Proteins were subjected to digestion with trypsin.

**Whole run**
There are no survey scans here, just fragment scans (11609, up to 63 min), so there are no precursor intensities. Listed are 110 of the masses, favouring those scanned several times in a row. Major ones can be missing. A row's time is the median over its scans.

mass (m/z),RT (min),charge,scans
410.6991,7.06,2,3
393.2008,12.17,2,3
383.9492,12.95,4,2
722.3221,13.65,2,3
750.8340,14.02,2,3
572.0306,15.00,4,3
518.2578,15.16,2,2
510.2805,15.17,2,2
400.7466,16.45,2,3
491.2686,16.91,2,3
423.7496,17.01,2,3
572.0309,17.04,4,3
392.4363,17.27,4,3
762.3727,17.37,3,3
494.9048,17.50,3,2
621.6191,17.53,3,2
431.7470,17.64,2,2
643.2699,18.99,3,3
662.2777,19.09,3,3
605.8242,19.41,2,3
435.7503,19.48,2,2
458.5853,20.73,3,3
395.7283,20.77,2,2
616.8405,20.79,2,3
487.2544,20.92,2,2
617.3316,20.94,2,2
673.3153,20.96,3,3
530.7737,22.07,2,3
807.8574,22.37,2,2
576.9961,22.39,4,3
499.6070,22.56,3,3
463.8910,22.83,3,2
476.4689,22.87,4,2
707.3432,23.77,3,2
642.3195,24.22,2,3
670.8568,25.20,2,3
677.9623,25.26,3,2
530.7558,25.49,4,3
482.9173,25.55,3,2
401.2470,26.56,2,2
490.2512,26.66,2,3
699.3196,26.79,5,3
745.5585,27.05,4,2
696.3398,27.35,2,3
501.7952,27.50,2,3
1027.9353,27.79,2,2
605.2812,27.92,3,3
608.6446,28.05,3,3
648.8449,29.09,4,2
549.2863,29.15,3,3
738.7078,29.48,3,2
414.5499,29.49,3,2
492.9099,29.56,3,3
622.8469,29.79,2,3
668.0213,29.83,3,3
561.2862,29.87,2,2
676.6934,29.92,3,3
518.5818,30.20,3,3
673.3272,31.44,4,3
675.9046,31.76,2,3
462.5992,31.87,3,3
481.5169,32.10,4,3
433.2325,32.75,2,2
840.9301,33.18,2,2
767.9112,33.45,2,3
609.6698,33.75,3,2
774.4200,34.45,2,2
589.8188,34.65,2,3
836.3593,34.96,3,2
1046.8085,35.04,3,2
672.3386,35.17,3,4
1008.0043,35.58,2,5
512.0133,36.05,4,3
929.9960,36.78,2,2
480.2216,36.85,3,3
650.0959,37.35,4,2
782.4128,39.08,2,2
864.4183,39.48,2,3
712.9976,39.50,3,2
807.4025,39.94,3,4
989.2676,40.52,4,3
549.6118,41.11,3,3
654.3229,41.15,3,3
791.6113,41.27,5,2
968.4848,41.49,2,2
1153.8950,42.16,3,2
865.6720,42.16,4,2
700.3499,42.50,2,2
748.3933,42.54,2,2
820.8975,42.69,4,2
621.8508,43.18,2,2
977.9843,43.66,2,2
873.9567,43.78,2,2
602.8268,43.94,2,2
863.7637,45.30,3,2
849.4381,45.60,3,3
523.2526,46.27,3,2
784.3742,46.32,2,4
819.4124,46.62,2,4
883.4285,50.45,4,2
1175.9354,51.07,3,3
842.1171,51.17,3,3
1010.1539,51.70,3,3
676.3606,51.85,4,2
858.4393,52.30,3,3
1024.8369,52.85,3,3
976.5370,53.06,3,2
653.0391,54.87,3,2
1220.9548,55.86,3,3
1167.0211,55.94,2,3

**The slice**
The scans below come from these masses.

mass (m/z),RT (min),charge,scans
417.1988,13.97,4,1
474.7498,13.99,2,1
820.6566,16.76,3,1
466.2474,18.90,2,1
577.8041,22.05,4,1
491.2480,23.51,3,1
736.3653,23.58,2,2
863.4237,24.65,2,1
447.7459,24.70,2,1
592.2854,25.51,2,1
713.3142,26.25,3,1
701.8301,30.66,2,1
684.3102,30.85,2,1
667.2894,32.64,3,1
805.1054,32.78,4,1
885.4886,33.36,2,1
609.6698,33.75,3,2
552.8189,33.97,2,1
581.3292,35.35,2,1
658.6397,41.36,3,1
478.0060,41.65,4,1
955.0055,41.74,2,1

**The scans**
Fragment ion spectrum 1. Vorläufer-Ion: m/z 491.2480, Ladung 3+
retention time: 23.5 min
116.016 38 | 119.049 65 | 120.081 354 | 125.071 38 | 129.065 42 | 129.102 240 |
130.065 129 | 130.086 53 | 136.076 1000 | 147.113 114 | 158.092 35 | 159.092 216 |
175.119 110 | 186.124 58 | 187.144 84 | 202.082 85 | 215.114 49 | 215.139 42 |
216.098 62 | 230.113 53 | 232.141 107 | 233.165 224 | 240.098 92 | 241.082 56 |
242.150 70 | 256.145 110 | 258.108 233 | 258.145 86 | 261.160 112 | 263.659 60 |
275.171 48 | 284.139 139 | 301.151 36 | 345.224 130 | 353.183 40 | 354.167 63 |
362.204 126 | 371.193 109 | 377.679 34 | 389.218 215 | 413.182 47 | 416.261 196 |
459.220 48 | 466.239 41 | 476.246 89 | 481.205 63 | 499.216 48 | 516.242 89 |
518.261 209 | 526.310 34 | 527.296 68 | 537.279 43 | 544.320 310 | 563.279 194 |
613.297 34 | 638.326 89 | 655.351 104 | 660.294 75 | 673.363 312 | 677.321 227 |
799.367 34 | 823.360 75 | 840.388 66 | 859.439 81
Candidate sequences:
1. GKDSQPWEQALGR 99%
Annotated peaks: 175.119 is y1, 232.141 is y2, 345.224 is y3, 416.261 is y4, 544.320 is y5, 673.363 is y6, 859.439 is y7, 186.124 is b2, 301.151 is b3, 516.242 is b5, 613.297 is b6, 799.367 is b7, 158.092 is y1-NH3, 215.114 is y2-NH3, 527.296 is y5-NH3, 655.351 is y6-H2O, 499.216 is b5-NH3, 242.150 is int. ALG, 413.182 is int. PWE, 459.220 is int. KDSQ, 159.092 is imm W

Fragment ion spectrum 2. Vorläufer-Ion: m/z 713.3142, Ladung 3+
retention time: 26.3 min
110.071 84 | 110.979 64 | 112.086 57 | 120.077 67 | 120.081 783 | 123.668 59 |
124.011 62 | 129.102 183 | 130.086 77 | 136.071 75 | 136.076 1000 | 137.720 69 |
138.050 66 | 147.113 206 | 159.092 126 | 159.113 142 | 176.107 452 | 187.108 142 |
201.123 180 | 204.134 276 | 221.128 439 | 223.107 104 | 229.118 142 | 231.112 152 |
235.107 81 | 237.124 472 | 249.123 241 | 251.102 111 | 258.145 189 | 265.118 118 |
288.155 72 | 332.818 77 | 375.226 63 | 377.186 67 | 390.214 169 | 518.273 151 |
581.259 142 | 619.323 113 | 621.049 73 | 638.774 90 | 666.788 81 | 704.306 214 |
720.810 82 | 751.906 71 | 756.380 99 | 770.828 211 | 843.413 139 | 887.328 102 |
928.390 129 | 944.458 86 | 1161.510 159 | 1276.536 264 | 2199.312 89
Candidate sequences:
1. FTYSVTYDGC[+57.0215]TSHTGAWGK 99%
Annotated peaks: 147.113 is y1, 204.134 is y2, 390.214 is y3, 518.273 is y5, 619.323 is y6, 756.380 is y7, 843.413 is y8, 944.458 is y9, 1161.510 is y11, 581.259 is y11(2+), 1276.536 is y12, 638.774 is y12(2+), 770.828 is y14(2+), 249.123 is b2, 129.102 is y1-H2O, 130.086 is y1-NH3, 187.108 is y2-NH3, 231.112 is b2-H2O, 221.128 is a2, 201.123 is int. VT, 223.107 is int. YS-CO, 237.124 is int. TY-CO, 251.102 is int. YS, 265.118 is int. TY, 288.155 is int. SVT, 110.071 is imm H, 120.081 is imm F, 136.076 is imm Y, 159.092 is imm W

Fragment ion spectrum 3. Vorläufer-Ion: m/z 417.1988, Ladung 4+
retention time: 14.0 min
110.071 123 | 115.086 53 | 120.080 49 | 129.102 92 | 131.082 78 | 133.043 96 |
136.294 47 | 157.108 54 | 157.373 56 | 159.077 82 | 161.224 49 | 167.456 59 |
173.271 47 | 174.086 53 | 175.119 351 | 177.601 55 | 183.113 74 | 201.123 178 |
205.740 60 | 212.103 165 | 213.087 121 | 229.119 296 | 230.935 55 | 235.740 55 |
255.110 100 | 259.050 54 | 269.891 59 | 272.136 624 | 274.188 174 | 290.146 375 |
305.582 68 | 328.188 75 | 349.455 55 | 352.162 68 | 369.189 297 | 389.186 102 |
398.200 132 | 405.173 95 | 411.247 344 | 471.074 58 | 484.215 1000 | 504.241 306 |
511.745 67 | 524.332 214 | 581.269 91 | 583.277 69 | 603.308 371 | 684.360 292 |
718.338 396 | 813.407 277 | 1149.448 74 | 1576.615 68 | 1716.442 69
Candidate sequences:
1. RDPDPNSAEC[+57.0215]LHVR 99%
Annotated peaks: 175.119 is y1, 274.188 is y2, 411.247 is y3, 524.332 is y4, 684.360 is y5, 813.407 is y6, 272.136 is b2, 369.189 is b3, 484.215 is b4, 581.269 is b5, 157.108 is y1-H2O, 398.200 is y6-H2O(2+), 583.277 is y10-NH3(2+), 255.110 is b2-NH3, 352.162 is b3-NH3, 131.082 is int. SA-CO, 159.077 is int. SA, 212.103 is int. PN, 213.087 is int. DP, 110.071 is imm H, 133.043 is imm C(cam)

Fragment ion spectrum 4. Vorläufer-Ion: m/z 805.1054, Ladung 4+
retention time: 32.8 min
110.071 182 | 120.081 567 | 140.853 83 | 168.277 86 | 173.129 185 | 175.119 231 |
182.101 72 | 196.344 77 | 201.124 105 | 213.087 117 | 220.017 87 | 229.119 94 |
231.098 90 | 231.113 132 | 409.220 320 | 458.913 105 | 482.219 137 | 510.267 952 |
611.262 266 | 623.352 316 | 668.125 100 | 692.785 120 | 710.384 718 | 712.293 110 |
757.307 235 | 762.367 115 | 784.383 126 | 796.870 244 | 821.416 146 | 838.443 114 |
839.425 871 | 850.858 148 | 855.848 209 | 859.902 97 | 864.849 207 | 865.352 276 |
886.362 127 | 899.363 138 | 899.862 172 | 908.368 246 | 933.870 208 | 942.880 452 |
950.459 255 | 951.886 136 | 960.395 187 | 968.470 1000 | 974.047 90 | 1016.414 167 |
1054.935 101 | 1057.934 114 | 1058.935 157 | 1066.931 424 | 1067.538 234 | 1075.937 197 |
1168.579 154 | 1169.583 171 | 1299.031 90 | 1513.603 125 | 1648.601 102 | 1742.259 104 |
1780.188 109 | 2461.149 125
Candidate sequences:
1. LAC[+57.0215]HEFSDEGTHESQSSFTVEESITSFR 99%
Annotated peaks: 175.119 is y1, 409.220 is y3, 510.267 is y4, 623.352 is y5, 710.384 is y6, 839.425 is y7, 968.470 is y8, 1067.538 is y9, 1168.579 is y10, 482.219 is b4, 611.262 is b5, 960.395 is b8, 692.785 is b12(2+), 1513.603 is b13, 757.307 is b13(2+), 864.849 is b15(2+), 908.368 is b16(2+), 951.886 is b17(2+), 1075.937 is b19(2+), 821.416 is y7-H2O, 950.459 is y8-H2O, 855.848 is b15-H2O(2+), 899.363 is b16-H2O(2+), 899.862 is b16-NH3(2+), 942.880 is b17-H2O(2+), 1016.414 is b18-H2O(2+), 1066.931 is b19-H2O(2+), 173.129 is int. TV-CO, 201.124 is int. TV, 229.119 is int. VE, 110.071 is imm H, 120.081 is imm F, 865.352 is b15(2+) 13C, 1169.583 is y10 13C

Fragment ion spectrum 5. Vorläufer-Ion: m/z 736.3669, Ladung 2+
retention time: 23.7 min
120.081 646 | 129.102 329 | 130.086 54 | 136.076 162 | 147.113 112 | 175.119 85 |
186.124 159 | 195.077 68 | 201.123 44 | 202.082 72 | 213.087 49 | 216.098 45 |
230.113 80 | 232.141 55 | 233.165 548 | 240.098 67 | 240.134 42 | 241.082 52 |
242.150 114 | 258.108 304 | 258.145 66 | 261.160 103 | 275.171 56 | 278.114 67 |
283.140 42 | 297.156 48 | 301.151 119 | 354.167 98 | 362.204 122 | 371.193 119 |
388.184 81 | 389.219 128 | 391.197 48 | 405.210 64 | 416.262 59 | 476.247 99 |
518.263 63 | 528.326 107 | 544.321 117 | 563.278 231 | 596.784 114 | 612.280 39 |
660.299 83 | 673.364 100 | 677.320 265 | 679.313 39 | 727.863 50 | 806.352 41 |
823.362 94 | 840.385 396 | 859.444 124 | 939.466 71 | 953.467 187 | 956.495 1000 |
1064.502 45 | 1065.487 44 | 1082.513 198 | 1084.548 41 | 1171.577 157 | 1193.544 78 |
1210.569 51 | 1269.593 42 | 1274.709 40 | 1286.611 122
Same neutral mass as scan 1, at another charge and at about the same time. The peaks in common include scan 1's b2, b3, y1, y2, y4, y5, y6 and y7.
Candidate sequences:
1. GKDSQPWEQALGR 99%
Annotated peaks: 175.119 is y1, 232.141 is y2, 416.262 is y4, 544.321 is y5, 673.364 is y6, 859.444 is y7, 956.495 is y8, 1084.548 is y9, 1171.577 is y10, 1286.611 is y11, 186.124 is b2, 301.151 is b3, 388.184 is b4, 939.466 is y8-NH3, 1269.593 is y11-NH3, 283.140 is b3-H2O, 242.150 is int. ALG, 612.280 is int. PWEQA
Further peaks fit a co-eluting peptide: FLQEIYNSNSQK [z=2] - 147.113 is y1, 261.160 is b2, 275.171 is y2, 362.204 is y3, 389.219 is b3, 476.247 is y4, 518.263 is b4, 563.278 is y5, 677.320 is y6, 840.385 is y7, 953.467 is y8, 1082.513 is y9, 1210.569 is y10

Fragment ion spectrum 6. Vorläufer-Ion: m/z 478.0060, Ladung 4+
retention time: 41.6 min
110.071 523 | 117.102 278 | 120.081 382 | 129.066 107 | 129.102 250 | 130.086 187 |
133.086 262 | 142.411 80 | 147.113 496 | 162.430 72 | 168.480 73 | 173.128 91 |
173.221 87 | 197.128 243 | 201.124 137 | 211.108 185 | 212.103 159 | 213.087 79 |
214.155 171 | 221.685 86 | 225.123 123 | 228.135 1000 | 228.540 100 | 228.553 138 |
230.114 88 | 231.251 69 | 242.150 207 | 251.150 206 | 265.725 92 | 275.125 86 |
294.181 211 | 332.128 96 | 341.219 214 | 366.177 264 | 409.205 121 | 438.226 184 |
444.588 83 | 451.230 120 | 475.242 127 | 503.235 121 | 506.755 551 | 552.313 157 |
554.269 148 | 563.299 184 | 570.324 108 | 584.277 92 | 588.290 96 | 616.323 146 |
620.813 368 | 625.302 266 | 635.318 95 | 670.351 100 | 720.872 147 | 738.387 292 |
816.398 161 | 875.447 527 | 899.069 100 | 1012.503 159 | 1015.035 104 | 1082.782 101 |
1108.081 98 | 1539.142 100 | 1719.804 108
Candidate sequences:
1. VQIQTVDIHHLAEMFK 99%
Annotated peaks: 147.113 is y1, 294.181 is y2, 554.269 is y4, 625.302 is y5, 738.387 is y6, 875.447 is y7, 438.226 is y7(2+), 1012.503 is y8, 506.755 is y8(2+), 563.299 is y9(2+), 620.813 is y10(2+), 670.351 is y11(2+), 720.872 is y12(2+), 228.135 is b2, 341.219 is b3, 570.324 is b5, 129.102 is y1-H2O, 130.086 is y1-NH3, 211.108 is b2-NH3, 552.313 is b5-H2O, 173.128 is int. TV-CO, 201.124 is int. TV, 212.103 is int. QT-H2O, 214.155 is int. QI-CO, 230.114 is int. QT, 242.150 is int. QI, 251.150 is int. IH, 275.125 is int. HH, 332.128 is int. AEM, 366.177 is int. DIH, 451.230 is int. HLAE, 503.235 is int. DIHH, 110.071 is imm H, 120.081 is imm F

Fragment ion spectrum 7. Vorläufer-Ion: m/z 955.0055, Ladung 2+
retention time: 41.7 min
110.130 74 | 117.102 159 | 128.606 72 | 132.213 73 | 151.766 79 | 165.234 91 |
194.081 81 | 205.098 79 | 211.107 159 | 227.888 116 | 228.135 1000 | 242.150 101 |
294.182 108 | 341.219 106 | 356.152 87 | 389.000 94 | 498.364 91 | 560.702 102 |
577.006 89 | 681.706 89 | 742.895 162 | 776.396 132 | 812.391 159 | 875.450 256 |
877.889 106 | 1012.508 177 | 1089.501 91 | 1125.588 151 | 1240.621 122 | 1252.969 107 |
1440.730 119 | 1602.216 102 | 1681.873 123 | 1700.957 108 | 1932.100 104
Same neutral mass as scan 6, at another charge and at about the same time. Recurring here: that scan's b2, b3, y2, y7 and y8.
Candidate sequences:
1. VQIQTVDIHHLAEMFK 99%
Annotated peaks: 294.182 is y2, 875.450 is y7, 1012.508 is y8, 1125.588 is y9, 1240.621 is y10, 1440.730 is y12, 1681.873 is y14, 228.135 is b2, 341.219 is b3, 742.895 is b13(2+), 776.396 is y13-NH3(2+), 211.107 is b2-NH3, 242.150 is int. QI

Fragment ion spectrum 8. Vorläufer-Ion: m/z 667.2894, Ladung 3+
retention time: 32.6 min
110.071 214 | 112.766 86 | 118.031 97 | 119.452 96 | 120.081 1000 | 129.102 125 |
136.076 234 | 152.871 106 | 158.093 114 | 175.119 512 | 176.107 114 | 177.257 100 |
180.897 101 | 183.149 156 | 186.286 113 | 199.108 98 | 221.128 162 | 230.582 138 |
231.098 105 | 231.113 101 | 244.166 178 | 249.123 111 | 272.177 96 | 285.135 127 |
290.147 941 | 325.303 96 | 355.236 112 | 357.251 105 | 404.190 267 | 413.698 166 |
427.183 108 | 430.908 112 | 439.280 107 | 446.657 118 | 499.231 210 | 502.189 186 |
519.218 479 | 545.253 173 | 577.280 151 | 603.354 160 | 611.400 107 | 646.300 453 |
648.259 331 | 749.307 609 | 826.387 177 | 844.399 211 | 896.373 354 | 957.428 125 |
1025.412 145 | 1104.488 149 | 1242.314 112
Candidate sequences:
1. TPYHFPTMEFTENN[+0.9840]DR 55%
2. TPYHFPTMEFTEN[+0.9840]NDR 45%
Annotated peaks (best match): 175.119 is y1, 290.147 is y2, 519.218 is y4, 648.259 is y5, 749.307 is y6, 896.373 is y7, 1025.412 is y8, 199.108 is b2, 499.231 is b4, 646.300 is b5, 844.399 is b7, 1104.488 is b9, 158.093 is y1-NH3, 502.189 is y4-NH3, 826.387 is b7-H2O, 413.698 is b7-H2O(2+), 957.428 is b8-H2O, 221.128 is int. FT-CO, 231.098 is int. TE, 231.113 is int. FT-H2O, 249.123 is int. FT, 285.135 is int. HF, 545.253 is int. PYHF, 110.071 is imm H, 120.081 is imm F, 136.076 is imm Y

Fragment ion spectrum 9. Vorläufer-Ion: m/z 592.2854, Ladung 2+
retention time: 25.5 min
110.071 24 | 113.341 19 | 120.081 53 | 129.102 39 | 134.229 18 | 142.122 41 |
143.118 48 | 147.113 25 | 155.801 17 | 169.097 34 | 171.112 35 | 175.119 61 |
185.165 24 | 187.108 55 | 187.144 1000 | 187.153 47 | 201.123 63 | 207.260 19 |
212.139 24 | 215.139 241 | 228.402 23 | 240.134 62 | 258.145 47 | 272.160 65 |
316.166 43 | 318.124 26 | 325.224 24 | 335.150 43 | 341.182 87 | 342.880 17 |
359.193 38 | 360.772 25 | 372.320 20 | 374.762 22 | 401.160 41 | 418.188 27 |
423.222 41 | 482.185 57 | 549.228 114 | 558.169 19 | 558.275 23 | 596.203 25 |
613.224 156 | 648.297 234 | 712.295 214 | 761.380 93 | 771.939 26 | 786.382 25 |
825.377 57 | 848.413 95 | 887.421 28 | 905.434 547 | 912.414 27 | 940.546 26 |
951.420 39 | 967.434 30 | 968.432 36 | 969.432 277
Candidate sequences:
1. TLGSIVMM[+15.9949]C[+57.0215]R 95%
Annotated peaks: 175.119 is y1, 335.150 is y2, 482.185 is y3, 613.224 is y4, 712.295 is y5, 825.377 is y6, 912.414 is y7, 969.432 is y8, 215.139 is b2, 272.160 is b3, 359.193 is b4, 318.124 is y2-NH3, 418.188 is y3-CH4SO, 549.228 is y4-CH4SO, 596.203 is y4-NH3, 648.297 is y5-CH4SO, 761.380 is y6-CH4SO, 848.413 is y7-CH4SO, 905.434 is y8-CH4SO, 951.420 is y8-H2O, 341.182 is b4-H2O, 187.144 is a2, 143.118 is int. LG-CO, 171.112 is int. LG, 201.123 is int. SI, 240.134 is int. LGS-H2O, 258.145 is int. LGS

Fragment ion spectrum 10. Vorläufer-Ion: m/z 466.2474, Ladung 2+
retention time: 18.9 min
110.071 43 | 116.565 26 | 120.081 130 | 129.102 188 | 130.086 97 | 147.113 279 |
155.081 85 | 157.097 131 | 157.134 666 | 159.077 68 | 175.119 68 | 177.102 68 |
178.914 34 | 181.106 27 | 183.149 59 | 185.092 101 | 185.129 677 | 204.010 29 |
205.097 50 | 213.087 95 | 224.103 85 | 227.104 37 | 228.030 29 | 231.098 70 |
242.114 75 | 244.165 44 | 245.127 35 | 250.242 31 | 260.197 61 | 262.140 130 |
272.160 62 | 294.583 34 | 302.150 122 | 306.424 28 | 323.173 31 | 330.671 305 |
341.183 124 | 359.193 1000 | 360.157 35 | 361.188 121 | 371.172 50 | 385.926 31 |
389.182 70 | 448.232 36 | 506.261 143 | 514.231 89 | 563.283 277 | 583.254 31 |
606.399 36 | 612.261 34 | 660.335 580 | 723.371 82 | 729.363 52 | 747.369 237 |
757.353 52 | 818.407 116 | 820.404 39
Candidate sequences:
1. LASPGFPDK 99%
Annotated peaks: 147.113 is y1, 262.140 is y2, 359.193 is y3, 506.261 is y4, 563.283 is y5, 660.335 is y6, 330.671 is y6(2+), 747.369 is y7, 818.407 is y8, 185.129 is b2, 272.160 is b3, 129.102 is y1-H2O, 130.086 is y1-NH3, 341.183 is y3-H2O, 729.363 is y7-H2O, 157.134 is a2, 244.165 is a3, 155.081 is int. PG, 157.097 is int. SP-CO, 159.077 is int. AS, 177.102 is int. GF-CO, 185.092 is int. SP, 205.097 is int. GF, 213.087 is int. PD, 224.103 is int. SPG-H2O, 242.114 is int. SPG, 245.127 is int. FP, 302.150 is int. PGF, 360.157 is int. FPD, 389.182 is int. SPGF, 514.231 is int. PGFPD, 120.081 is imm F

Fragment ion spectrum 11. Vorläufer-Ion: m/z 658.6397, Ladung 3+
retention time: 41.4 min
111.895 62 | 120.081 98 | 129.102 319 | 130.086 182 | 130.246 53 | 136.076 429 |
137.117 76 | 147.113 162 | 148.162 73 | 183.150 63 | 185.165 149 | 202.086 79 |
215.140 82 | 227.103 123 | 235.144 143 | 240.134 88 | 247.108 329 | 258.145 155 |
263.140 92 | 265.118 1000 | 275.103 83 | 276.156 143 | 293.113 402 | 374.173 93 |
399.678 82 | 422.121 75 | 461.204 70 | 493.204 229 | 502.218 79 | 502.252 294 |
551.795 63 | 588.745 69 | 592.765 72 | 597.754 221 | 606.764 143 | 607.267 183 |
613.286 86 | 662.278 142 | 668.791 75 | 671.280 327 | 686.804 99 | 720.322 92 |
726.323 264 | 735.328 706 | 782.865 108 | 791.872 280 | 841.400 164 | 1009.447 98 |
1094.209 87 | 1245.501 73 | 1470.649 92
Candidate sequences:
1. EYVLPSFEVQLEPEEK + a calcium ion in place of two protons (+37.947 Da) (site open) 90%
Annotated peaks: 147.113 is y1, 276.156 is y2, 502.252 is y4, 1009.447 is y8, 686.804 is y11(2+), 735.328 is y12(2+), 791.872 is y13(2+), 841.400 is y14(2+), 293.113 is b2, 129.102 is y1-H2O, 130.086 is y1-NH3, 258.145 is y2-H2O, 726.323 is y12-H2O(2+), 782.865 is y13-H2O(2+), 275.103 is b2-H2O, 374.173 is b3-H2O, 265.118 is a2, 227.103 is int. PE, 235.144 is int. YV-CO, 263.140 is int. YV, 461.204 is int. PSFE, 120.081 is imm F, 136.076 is imm Y

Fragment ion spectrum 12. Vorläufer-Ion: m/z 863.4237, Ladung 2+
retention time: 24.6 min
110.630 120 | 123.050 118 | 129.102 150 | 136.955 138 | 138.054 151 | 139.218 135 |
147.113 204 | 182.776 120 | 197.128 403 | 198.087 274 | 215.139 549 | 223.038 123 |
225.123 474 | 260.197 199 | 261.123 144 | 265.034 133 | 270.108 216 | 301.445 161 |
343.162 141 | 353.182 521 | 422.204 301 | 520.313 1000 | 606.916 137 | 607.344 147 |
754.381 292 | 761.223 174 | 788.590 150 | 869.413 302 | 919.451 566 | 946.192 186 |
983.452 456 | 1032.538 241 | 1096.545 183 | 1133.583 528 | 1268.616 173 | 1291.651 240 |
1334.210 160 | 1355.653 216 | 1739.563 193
Candidate sequences:
1. ELQSATINDM[+15.9949]SPYIK 99%
Annotated peaks: 147.113 is y1, 260.197 is y2, 520.313 is y4, 607.344 is y5, 754.381 is y6, 869.413 is y7, 983.452 is y8, 1096.545 is y9, 1268.616 is y11, 1355.653 is y12, 129.102 is y1-H2O, 919.451 is y8-CH4SO, 1032.538 is y9-CH4SO, 1133.583 is y10-CH4SO, 1291.651 is y12-CH4SO, 225.123 is b2-H2O, 353.182 is b3-H2O, 215.139 is a2, 261.123 is int. PY, 343.162 is int. IND

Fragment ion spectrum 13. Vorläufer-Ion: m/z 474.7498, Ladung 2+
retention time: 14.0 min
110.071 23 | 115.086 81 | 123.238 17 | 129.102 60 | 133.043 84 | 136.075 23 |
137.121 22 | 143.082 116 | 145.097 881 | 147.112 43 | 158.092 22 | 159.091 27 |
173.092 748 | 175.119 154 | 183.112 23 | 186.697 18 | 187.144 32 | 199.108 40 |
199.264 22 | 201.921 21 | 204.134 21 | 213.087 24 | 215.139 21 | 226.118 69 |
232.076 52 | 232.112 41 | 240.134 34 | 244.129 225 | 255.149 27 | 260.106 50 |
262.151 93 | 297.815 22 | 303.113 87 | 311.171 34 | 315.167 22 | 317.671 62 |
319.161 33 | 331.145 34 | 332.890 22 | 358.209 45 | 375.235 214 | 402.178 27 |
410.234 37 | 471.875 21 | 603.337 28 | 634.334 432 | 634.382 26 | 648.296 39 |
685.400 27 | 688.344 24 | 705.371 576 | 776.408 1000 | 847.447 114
Candidate sequences:
1. TAAAC[+57.0215]VLSR 99%
Annotated peaks: 175.119 is y1, 262.151 is y2, 375.235 is y3, 634.334 is y5, 317.671 is y5(2+), 705.371 is y6, 776.408 is y7, 847.447 is y8, 173.092 is b2, 244.129 is b3, 315.167 is b4, 158.092 is y1-NH3, 358.209 is y3-NH3, 688.344 is y6-NH3, 226.118 is b3-H2O, 145.097 is a2, 115.086 is int. AA-CO, 143.082 is int. AA, 232.076 is int. AC[+57.0215], 232.112 is int. C[+57.0215]V-CO, 260.106 is int. C[+57.0215]V, 303.113 is int. AAC[+57.0215], 331.145 is int. AC[+57.0215]V, 402.178 is int. AAC[+57.0215]V, 133.043 is imm C(cam)

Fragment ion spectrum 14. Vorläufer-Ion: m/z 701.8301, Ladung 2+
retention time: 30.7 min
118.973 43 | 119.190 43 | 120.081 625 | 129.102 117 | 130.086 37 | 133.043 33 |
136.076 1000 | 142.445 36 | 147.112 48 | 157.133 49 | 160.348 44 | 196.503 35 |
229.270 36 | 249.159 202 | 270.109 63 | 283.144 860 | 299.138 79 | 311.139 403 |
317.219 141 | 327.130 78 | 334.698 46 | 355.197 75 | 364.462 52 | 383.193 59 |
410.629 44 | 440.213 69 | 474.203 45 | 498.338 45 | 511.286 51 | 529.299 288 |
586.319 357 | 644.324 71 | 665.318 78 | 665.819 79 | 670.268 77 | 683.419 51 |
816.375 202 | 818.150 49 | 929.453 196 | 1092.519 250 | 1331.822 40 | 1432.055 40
Candidate sequences:
1. FYYID[+57.0215]DPDGLK 70%
2. something else 30%
Annotated peaks: 147.112 is y1, 317.219 is y3, 529.299 is y5, 644.324 is y6, 816.375 is y7, 929.453 is y8, 1092.519 is y9, 311.139 is b2, 474.203 is b3, 129.102 is y1-H2O, 130.086 is y1-NH3, 511.286 is y5-H2O, 283.144 is a2, 270.109 is int. PDG, 383.193 is int. PDGL, 120.081 is imm F, 136.076 is imm Y

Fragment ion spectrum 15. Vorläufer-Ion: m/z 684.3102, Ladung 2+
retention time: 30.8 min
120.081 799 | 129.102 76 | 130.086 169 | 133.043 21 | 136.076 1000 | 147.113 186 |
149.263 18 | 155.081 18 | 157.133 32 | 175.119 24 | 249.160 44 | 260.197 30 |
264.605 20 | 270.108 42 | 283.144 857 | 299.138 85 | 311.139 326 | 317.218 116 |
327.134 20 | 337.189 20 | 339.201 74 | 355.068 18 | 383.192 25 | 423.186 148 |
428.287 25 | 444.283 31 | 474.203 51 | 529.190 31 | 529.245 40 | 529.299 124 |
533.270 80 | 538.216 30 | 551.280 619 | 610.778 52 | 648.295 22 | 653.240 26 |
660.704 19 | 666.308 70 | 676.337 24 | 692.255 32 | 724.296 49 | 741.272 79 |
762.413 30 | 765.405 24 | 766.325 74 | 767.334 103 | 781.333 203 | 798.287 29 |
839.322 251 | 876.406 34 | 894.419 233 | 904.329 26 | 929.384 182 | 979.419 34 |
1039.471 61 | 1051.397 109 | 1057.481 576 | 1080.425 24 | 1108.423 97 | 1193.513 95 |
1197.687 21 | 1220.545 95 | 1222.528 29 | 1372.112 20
Candidate sequences:
1. FYYIDDPDGLK, carrying a sodium ion in place of a proton (+21.982 Da) at an undetermined site 90%
Annotated peaks: 147.113 is y1, 260.197 is y2, 317.218 is y3, 529.299 is y5, 666.308 is y6, 781.333 is y7, 894.419 is y8, 1057.481 is y9, 529.245 is y9(2+), 1220.545 is y10, 610.778 is y10(2+), 311.139 is b2, 474.203 is b3, 839.322 is b6, 1051.397 is b8, 1108.423 is b9, 129.102 is y1-H2O, 130.086 is y1-NH3, 648.295 is y6-H2O, 876.406 is y8-H2O, 1039.471 is y9-H2O, 283.144 is a2, 1080.425 is a9, 270.108 is int. PDG, 299.138 is int. YY-CO, 327.134 is int. YY, 383.192 is int. PDGL, 529.190 is int. YIDD[+21.9819], 120.081 is imm F, 136.076 is imm Y

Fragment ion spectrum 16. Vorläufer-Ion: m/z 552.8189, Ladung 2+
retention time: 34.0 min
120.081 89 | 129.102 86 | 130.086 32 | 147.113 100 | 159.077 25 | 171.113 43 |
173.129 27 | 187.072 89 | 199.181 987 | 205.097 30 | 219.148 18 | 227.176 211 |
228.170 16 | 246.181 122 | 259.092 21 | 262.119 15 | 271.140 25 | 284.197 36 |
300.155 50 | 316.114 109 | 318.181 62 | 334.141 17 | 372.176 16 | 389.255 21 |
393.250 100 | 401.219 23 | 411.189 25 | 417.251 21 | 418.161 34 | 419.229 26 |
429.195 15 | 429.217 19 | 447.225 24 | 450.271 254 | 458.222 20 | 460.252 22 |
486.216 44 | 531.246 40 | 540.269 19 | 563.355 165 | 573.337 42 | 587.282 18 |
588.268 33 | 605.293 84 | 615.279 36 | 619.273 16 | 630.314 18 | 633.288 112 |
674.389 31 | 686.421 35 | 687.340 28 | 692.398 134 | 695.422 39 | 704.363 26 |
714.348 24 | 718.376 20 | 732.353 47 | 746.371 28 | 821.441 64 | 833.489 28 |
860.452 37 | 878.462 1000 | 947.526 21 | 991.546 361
Candidate sequences:
1. ILGEELGFVK 99%
Annotated peaks: 147.113 is y1, 246.181 is y2, 393.250 is y3, 450.271 is y4, 563.355 is y5, 692.398 is y6, 821.441 is y7, 878.462 is y8, 991.546 is y9, 227.176 is b2, 284.197 is b3, 129.102 is y1-H2O, 130.086 is y1-NH3, 228.170 is y2-H2O, 674.389 is y6-H2O, 860.452 is y8-H2O, 199.181 is a2, 159.077 is int. GE-CO, 171.113 is int. LG, 187.072 is int. GE, 205.097 is int. GF, 259.092 is int. EE, 300.155 is int. LGE, 316.114 is int. GEE, 318.181 is int. LGF, 372.176 is int. EEL, 417.251 is int. LGFV, 429.195 is int. LGEE, 447.225 is int. ELGF, 120.081 is imm F

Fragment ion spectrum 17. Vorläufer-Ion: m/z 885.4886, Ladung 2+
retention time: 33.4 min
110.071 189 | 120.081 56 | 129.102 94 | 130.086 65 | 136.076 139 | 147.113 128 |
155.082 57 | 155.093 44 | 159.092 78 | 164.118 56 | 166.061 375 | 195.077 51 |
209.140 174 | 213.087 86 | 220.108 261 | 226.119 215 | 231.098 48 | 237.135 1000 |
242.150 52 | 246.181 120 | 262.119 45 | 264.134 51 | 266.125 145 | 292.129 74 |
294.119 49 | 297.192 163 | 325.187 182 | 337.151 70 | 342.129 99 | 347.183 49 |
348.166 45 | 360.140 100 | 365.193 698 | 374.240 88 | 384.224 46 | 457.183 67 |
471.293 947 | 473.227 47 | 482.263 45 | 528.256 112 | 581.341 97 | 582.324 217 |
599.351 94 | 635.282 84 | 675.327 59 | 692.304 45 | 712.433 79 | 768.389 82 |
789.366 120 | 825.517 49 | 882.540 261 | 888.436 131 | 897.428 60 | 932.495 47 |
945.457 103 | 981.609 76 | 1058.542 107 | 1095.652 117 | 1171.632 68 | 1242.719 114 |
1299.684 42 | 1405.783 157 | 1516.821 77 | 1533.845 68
Candidate sequences:
1. VHQYFNVGLIQPGAVK 99%
Annotated peaks: 147.113 is y1, 246.181 is y2, 374.240 is y4, 471.293 is y5, 599.351 is y6, 712.433 is y7, 825.517 is y8, 882.540 is y9, 981.609 is y10, 1095.652 is y11, 1242.719 is y12, 1405.783 is y13, 1533.845 is y14, 237.135 is b2, 365.193 is b3, 528.256 is b4, 675.327 is b5, 789.366 is b6, 888.436 is b7, 945.457 is b8, 1058.542 is b9, 1171.632 is b10, 1299.684 is b11, 129.102 is y1-H2O, 130.086 is y1-NH3, 582.324 is y6-NH3, 1516.821 is y14-NH3, 347.183 is b3-H2O, 348.166 is b3-NH3, 209.140 is a2, 155.082 is int. PG, 226.119 is int. QP, 242.150 is int. IQ, 262.119 is int. FN, 264.134 is int. QY-CO, 266.125 is int. HQ, 292.129 is int. QY, 325.187 is int. PGAV, 384.224 is int. NVGL, 110.071 is imm H, 120.081 is imm F, 136.076 is imm Y
Further peaks fit a co-eluting peptide: ETEILSGSWTEQTYQEGTQATYK [z=3] - 231.098 is b2, 360.140 is b3, 473.227 is b4, 482.263 is y4, 768.389 is y7, 897.428 is y8

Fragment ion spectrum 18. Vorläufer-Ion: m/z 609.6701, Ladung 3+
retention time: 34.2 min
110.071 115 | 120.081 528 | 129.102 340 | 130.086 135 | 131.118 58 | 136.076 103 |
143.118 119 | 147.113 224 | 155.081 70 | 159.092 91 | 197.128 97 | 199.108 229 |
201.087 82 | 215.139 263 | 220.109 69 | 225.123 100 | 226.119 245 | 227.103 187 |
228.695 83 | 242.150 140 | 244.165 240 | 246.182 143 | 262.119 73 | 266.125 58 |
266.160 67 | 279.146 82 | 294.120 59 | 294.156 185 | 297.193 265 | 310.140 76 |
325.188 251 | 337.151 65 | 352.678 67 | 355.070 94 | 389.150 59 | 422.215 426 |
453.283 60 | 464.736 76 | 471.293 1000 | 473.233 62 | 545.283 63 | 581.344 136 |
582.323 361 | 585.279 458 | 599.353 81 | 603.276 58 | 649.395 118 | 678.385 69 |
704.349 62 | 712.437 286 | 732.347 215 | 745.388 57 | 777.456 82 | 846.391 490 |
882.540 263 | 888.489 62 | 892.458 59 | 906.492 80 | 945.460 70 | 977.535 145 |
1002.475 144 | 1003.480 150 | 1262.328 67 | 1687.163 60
Against scan 17, this peptide measures about 57.03 Da heavier. Shared peaks include that scan's y1, y2, y5, y6, y7 and y9. Shifted by that mass: scan 17's b2 to 294.156, b3 to 422.215, b4 to 585.279, b5 to 732.347, b6 to 846.391.
Candidate sequences:
1. [+57.0215]-VHQYFNVGLIQPGAVK 60%
2. VH[+57.0215]QYFNVGLIQPGAVK 15%
3. something else 25%
Annotated peaks (best match): 147.113 is y1, 246.182 is y2, 471.293 is y5, 599.353 is y6, 712.437 is y7, 882.540 is y9, 294.156 is b2, 422.215 is b3, 585.279 is b4, 732.347 is b5, 846.391 is b6, 945.460 is b7, 473.233 is b7(2+), 1002.475 is b8, 130.086 is y1-NH3, 582.323 is y6-NH3, 129.102 is a1, 266.160 is a2, 704.349 is a5, 155.081 is int. PG, 226.119 is int. QP, 242.150 is int. IQ, 262.119 is int. FN, 266.125 is int. HQ, 325.188 is int. PGAV, 110.071 is imm H, 120.081 is imm F, 136.076 is imm Y, 1003.480 is b8 13C

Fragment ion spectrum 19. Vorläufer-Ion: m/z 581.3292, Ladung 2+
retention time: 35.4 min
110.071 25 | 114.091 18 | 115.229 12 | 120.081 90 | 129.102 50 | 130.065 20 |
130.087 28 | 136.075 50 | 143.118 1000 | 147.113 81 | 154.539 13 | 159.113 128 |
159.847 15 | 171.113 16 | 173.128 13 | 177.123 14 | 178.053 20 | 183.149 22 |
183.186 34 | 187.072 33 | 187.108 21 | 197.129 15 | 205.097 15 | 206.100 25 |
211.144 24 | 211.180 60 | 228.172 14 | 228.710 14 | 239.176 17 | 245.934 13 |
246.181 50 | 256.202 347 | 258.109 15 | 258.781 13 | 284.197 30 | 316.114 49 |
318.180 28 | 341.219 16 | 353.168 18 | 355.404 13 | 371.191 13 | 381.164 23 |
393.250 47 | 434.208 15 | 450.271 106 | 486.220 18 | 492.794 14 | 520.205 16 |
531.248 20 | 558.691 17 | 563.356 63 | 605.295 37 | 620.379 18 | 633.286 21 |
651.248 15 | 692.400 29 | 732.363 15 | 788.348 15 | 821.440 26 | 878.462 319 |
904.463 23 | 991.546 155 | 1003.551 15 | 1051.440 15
Relative to scan 16, the neutral mass is about 57.02 Da heavier. The peaks in common include that scan's y2, y3, y4, y5, y6, y7, y8 and y9. Moved by the same mass: scan 16's b2 to 284.197, b3 to 341.219.
Candidate sequences:
1. [+57.0215]-ILGEELGFVK 90%
Annotated peaks: 147.113 is y1, 246.181 is y2, 393.250 is y3, 450.271 is y4, 563.356 is y5, 692.400 is y6, 821.440 is y7, 878.462 is y8, 991.546 is y9, 171.113 is b1, 284.197 is b2, 341.219 is b3, 129.102 is y1-H2O, 130.087 is y1-NH3, 228.172 is y2-H2O, 143.118 is a1, 256.202 is a2, 187.072 is int. GE, 205.097 is int. GF, 316.114 is int. GEE, 318.180 is int. LGF, 120.081 is imm F

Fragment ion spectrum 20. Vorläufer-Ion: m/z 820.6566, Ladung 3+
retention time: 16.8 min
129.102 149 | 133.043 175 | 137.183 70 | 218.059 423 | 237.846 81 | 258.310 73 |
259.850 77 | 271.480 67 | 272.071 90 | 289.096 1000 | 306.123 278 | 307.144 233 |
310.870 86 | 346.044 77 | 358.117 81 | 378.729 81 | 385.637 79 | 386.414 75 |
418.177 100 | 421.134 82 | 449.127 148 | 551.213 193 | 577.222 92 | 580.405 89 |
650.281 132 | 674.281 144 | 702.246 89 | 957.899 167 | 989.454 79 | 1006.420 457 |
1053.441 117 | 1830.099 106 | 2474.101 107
Candidate sequences:
1. C[+57.0215]GAC[+57.0215]PPGYSGDGVEC[+57.0215]KDVDEC[+57.0215]K 90%
Annotated peaks: 307.144 is y2, 551.213 is y4, 650.281 is y5, 1053.441 is y8, 957.899 is y17(2+), 1006.420 is y18(2+), 218.059 is b2, 289.096 is b3, 449.127 is b4, 129.102 is y1-H2O, 418.177 is y3-H2O, 133.043 is a1, 421.134 is a4, 577.222 is int. PGYSGD

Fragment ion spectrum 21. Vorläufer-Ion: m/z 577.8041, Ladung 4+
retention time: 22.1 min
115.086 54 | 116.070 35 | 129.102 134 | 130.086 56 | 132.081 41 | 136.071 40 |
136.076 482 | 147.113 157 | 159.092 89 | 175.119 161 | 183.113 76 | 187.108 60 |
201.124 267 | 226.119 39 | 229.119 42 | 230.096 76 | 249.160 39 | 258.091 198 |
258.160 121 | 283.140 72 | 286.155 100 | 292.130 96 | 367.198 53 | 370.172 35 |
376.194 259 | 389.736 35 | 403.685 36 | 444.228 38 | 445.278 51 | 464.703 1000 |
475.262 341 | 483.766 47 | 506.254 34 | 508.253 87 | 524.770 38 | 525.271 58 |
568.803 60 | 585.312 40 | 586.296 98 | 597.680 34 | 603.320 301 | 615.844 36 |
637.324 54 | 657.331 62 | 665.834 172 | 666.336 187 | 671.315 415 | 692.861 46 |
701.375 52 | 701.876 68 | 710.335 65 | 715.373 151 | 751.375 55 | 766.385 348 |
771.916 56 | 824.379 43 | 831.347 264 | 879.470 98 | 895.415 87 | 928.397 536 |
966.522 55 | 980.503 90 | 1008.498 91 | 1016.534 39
Candidate sequences:
1. WVQHKPGQSPQGVIYQVSNR 99%
Annotated peaks: 175.119 is y1, 376.194 is y3, 475.262 is y4, 603.320 is y5, 766.385 is y6, 879.470 is y7, 286.155 is b2, 524.770 is b9(2+), 637.324 is b11(2+), 665.834 is b12(2+), 444.228 is b12(3+), 715.373 is b13(2+), 771.916 is b14(2+), 585.312 is y5-H2O, 586.296 is y5-NH3, 657.331 is b12-NH3(2+), 258.160 is a2, 283.140 is int. PGQ, 370.172 is int. PGQS, 136.076 is imm Y, 159.092 is imm W, 666.336 is b12(2+) 13C

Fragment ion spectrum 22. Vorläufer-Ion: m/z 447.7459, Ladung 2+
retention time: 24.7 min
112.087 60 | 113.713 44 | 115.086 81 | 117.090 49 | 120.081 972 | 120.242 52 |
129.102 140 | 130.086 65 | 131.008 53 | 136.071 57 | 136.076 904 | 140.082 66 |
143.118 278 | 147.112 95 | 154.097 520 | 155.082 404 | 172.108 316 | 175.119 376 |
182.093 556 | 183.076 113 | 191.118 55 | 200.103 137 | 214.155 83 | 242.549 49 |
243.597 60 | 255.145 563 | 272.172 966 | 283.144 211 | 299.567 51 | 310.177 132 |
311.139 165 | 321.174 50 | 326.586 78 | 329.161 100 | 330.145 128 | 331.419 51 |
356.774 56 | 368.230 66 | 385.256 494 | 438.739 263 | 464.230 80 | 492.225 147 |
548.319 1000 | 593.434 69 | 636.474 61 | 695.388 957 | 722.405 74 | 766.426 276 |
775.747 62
Candidate sequences:
1. QAFYIPR 99%
Annotated peaks: 175.119 is y1, 272.172 is y2, 385.256 is y3, 548.319 is y4, 695.388 is y5, 766.426 is y6, 200.103 is b2, 255.145 is y2-NH3, 368.230 is y3-NH3, 182.093 is b2-H2O, 183.076 is b2-NH3, 329.161 is b3-H2O, 330.145 is b3-NH3, 492.225 is b4-H2O, 172.108 is a2, 438.739 is prec-H2O(2+), 283.144 is int. FY-CO, 311.139 is int. FY, 112.087 is imm R-NH3, 120.081 is imm F, 136.076 is imm Y

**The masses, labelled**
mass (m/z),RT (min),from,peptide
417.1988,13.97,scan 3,RDPDPNSAEC[+57.0215]LHVR
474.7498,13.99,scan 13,TAAAC[+57.0215]VLSR
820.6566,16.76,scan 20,C[+57.0215]GAC[+57.0215]PPGYSGDGVEC[+57.0215]KDVDEC[+57.0215]K
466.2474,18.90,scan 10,LASPGFPDK
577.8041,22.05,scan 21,WVQHKPGQSPQGVIYQVSNR
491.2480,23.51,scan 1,GKDSQPWEQALGR
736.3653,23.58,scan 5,GKDSQPWEQALGR
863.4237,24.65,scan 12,ELQSATINDM[+15.9949]SPYIK
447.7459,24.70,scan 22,QAFYIPR
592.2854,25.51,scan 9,TLGSIVMM[+15.9949]C[+57.0215]R
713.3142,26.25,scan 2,FTYSVTYDGC[+57.0215]TSHTGAWGK
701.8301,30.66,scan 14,FYYID[+57.0215]DPDGLK (uncertain)
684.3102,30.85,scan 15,"FYYIDDPDGLK and a sodium ion in place of a proton (+21.982 Da), position not fixed by the fragments"
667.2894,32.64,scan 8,TPYHFPTMEFTENN[+0.9840]DR (site uncertain)
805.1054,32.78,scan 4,LAC[+57.0215]HEFSDEGTHESQSSFTVEESITSFR
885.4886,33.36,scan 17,VHQYFNVGLIQPGAVK
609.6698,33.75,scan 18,[+57.0215]-VHQYFNVGLIQPGAVK (uncertain)
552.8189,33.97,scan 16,ILGEELGFVK
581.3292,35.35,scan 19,[+57.0215]-ILGEELGFVK
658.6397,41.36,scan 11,"EYVLPSFEVQLEPEEK plus a calcium ion in place of two protons (+37.947 Da), site not determined"
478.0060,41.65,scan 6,VQIQTVDIHHLAEMFK
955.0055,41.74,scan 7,VQIQTVDIHHLAEMFK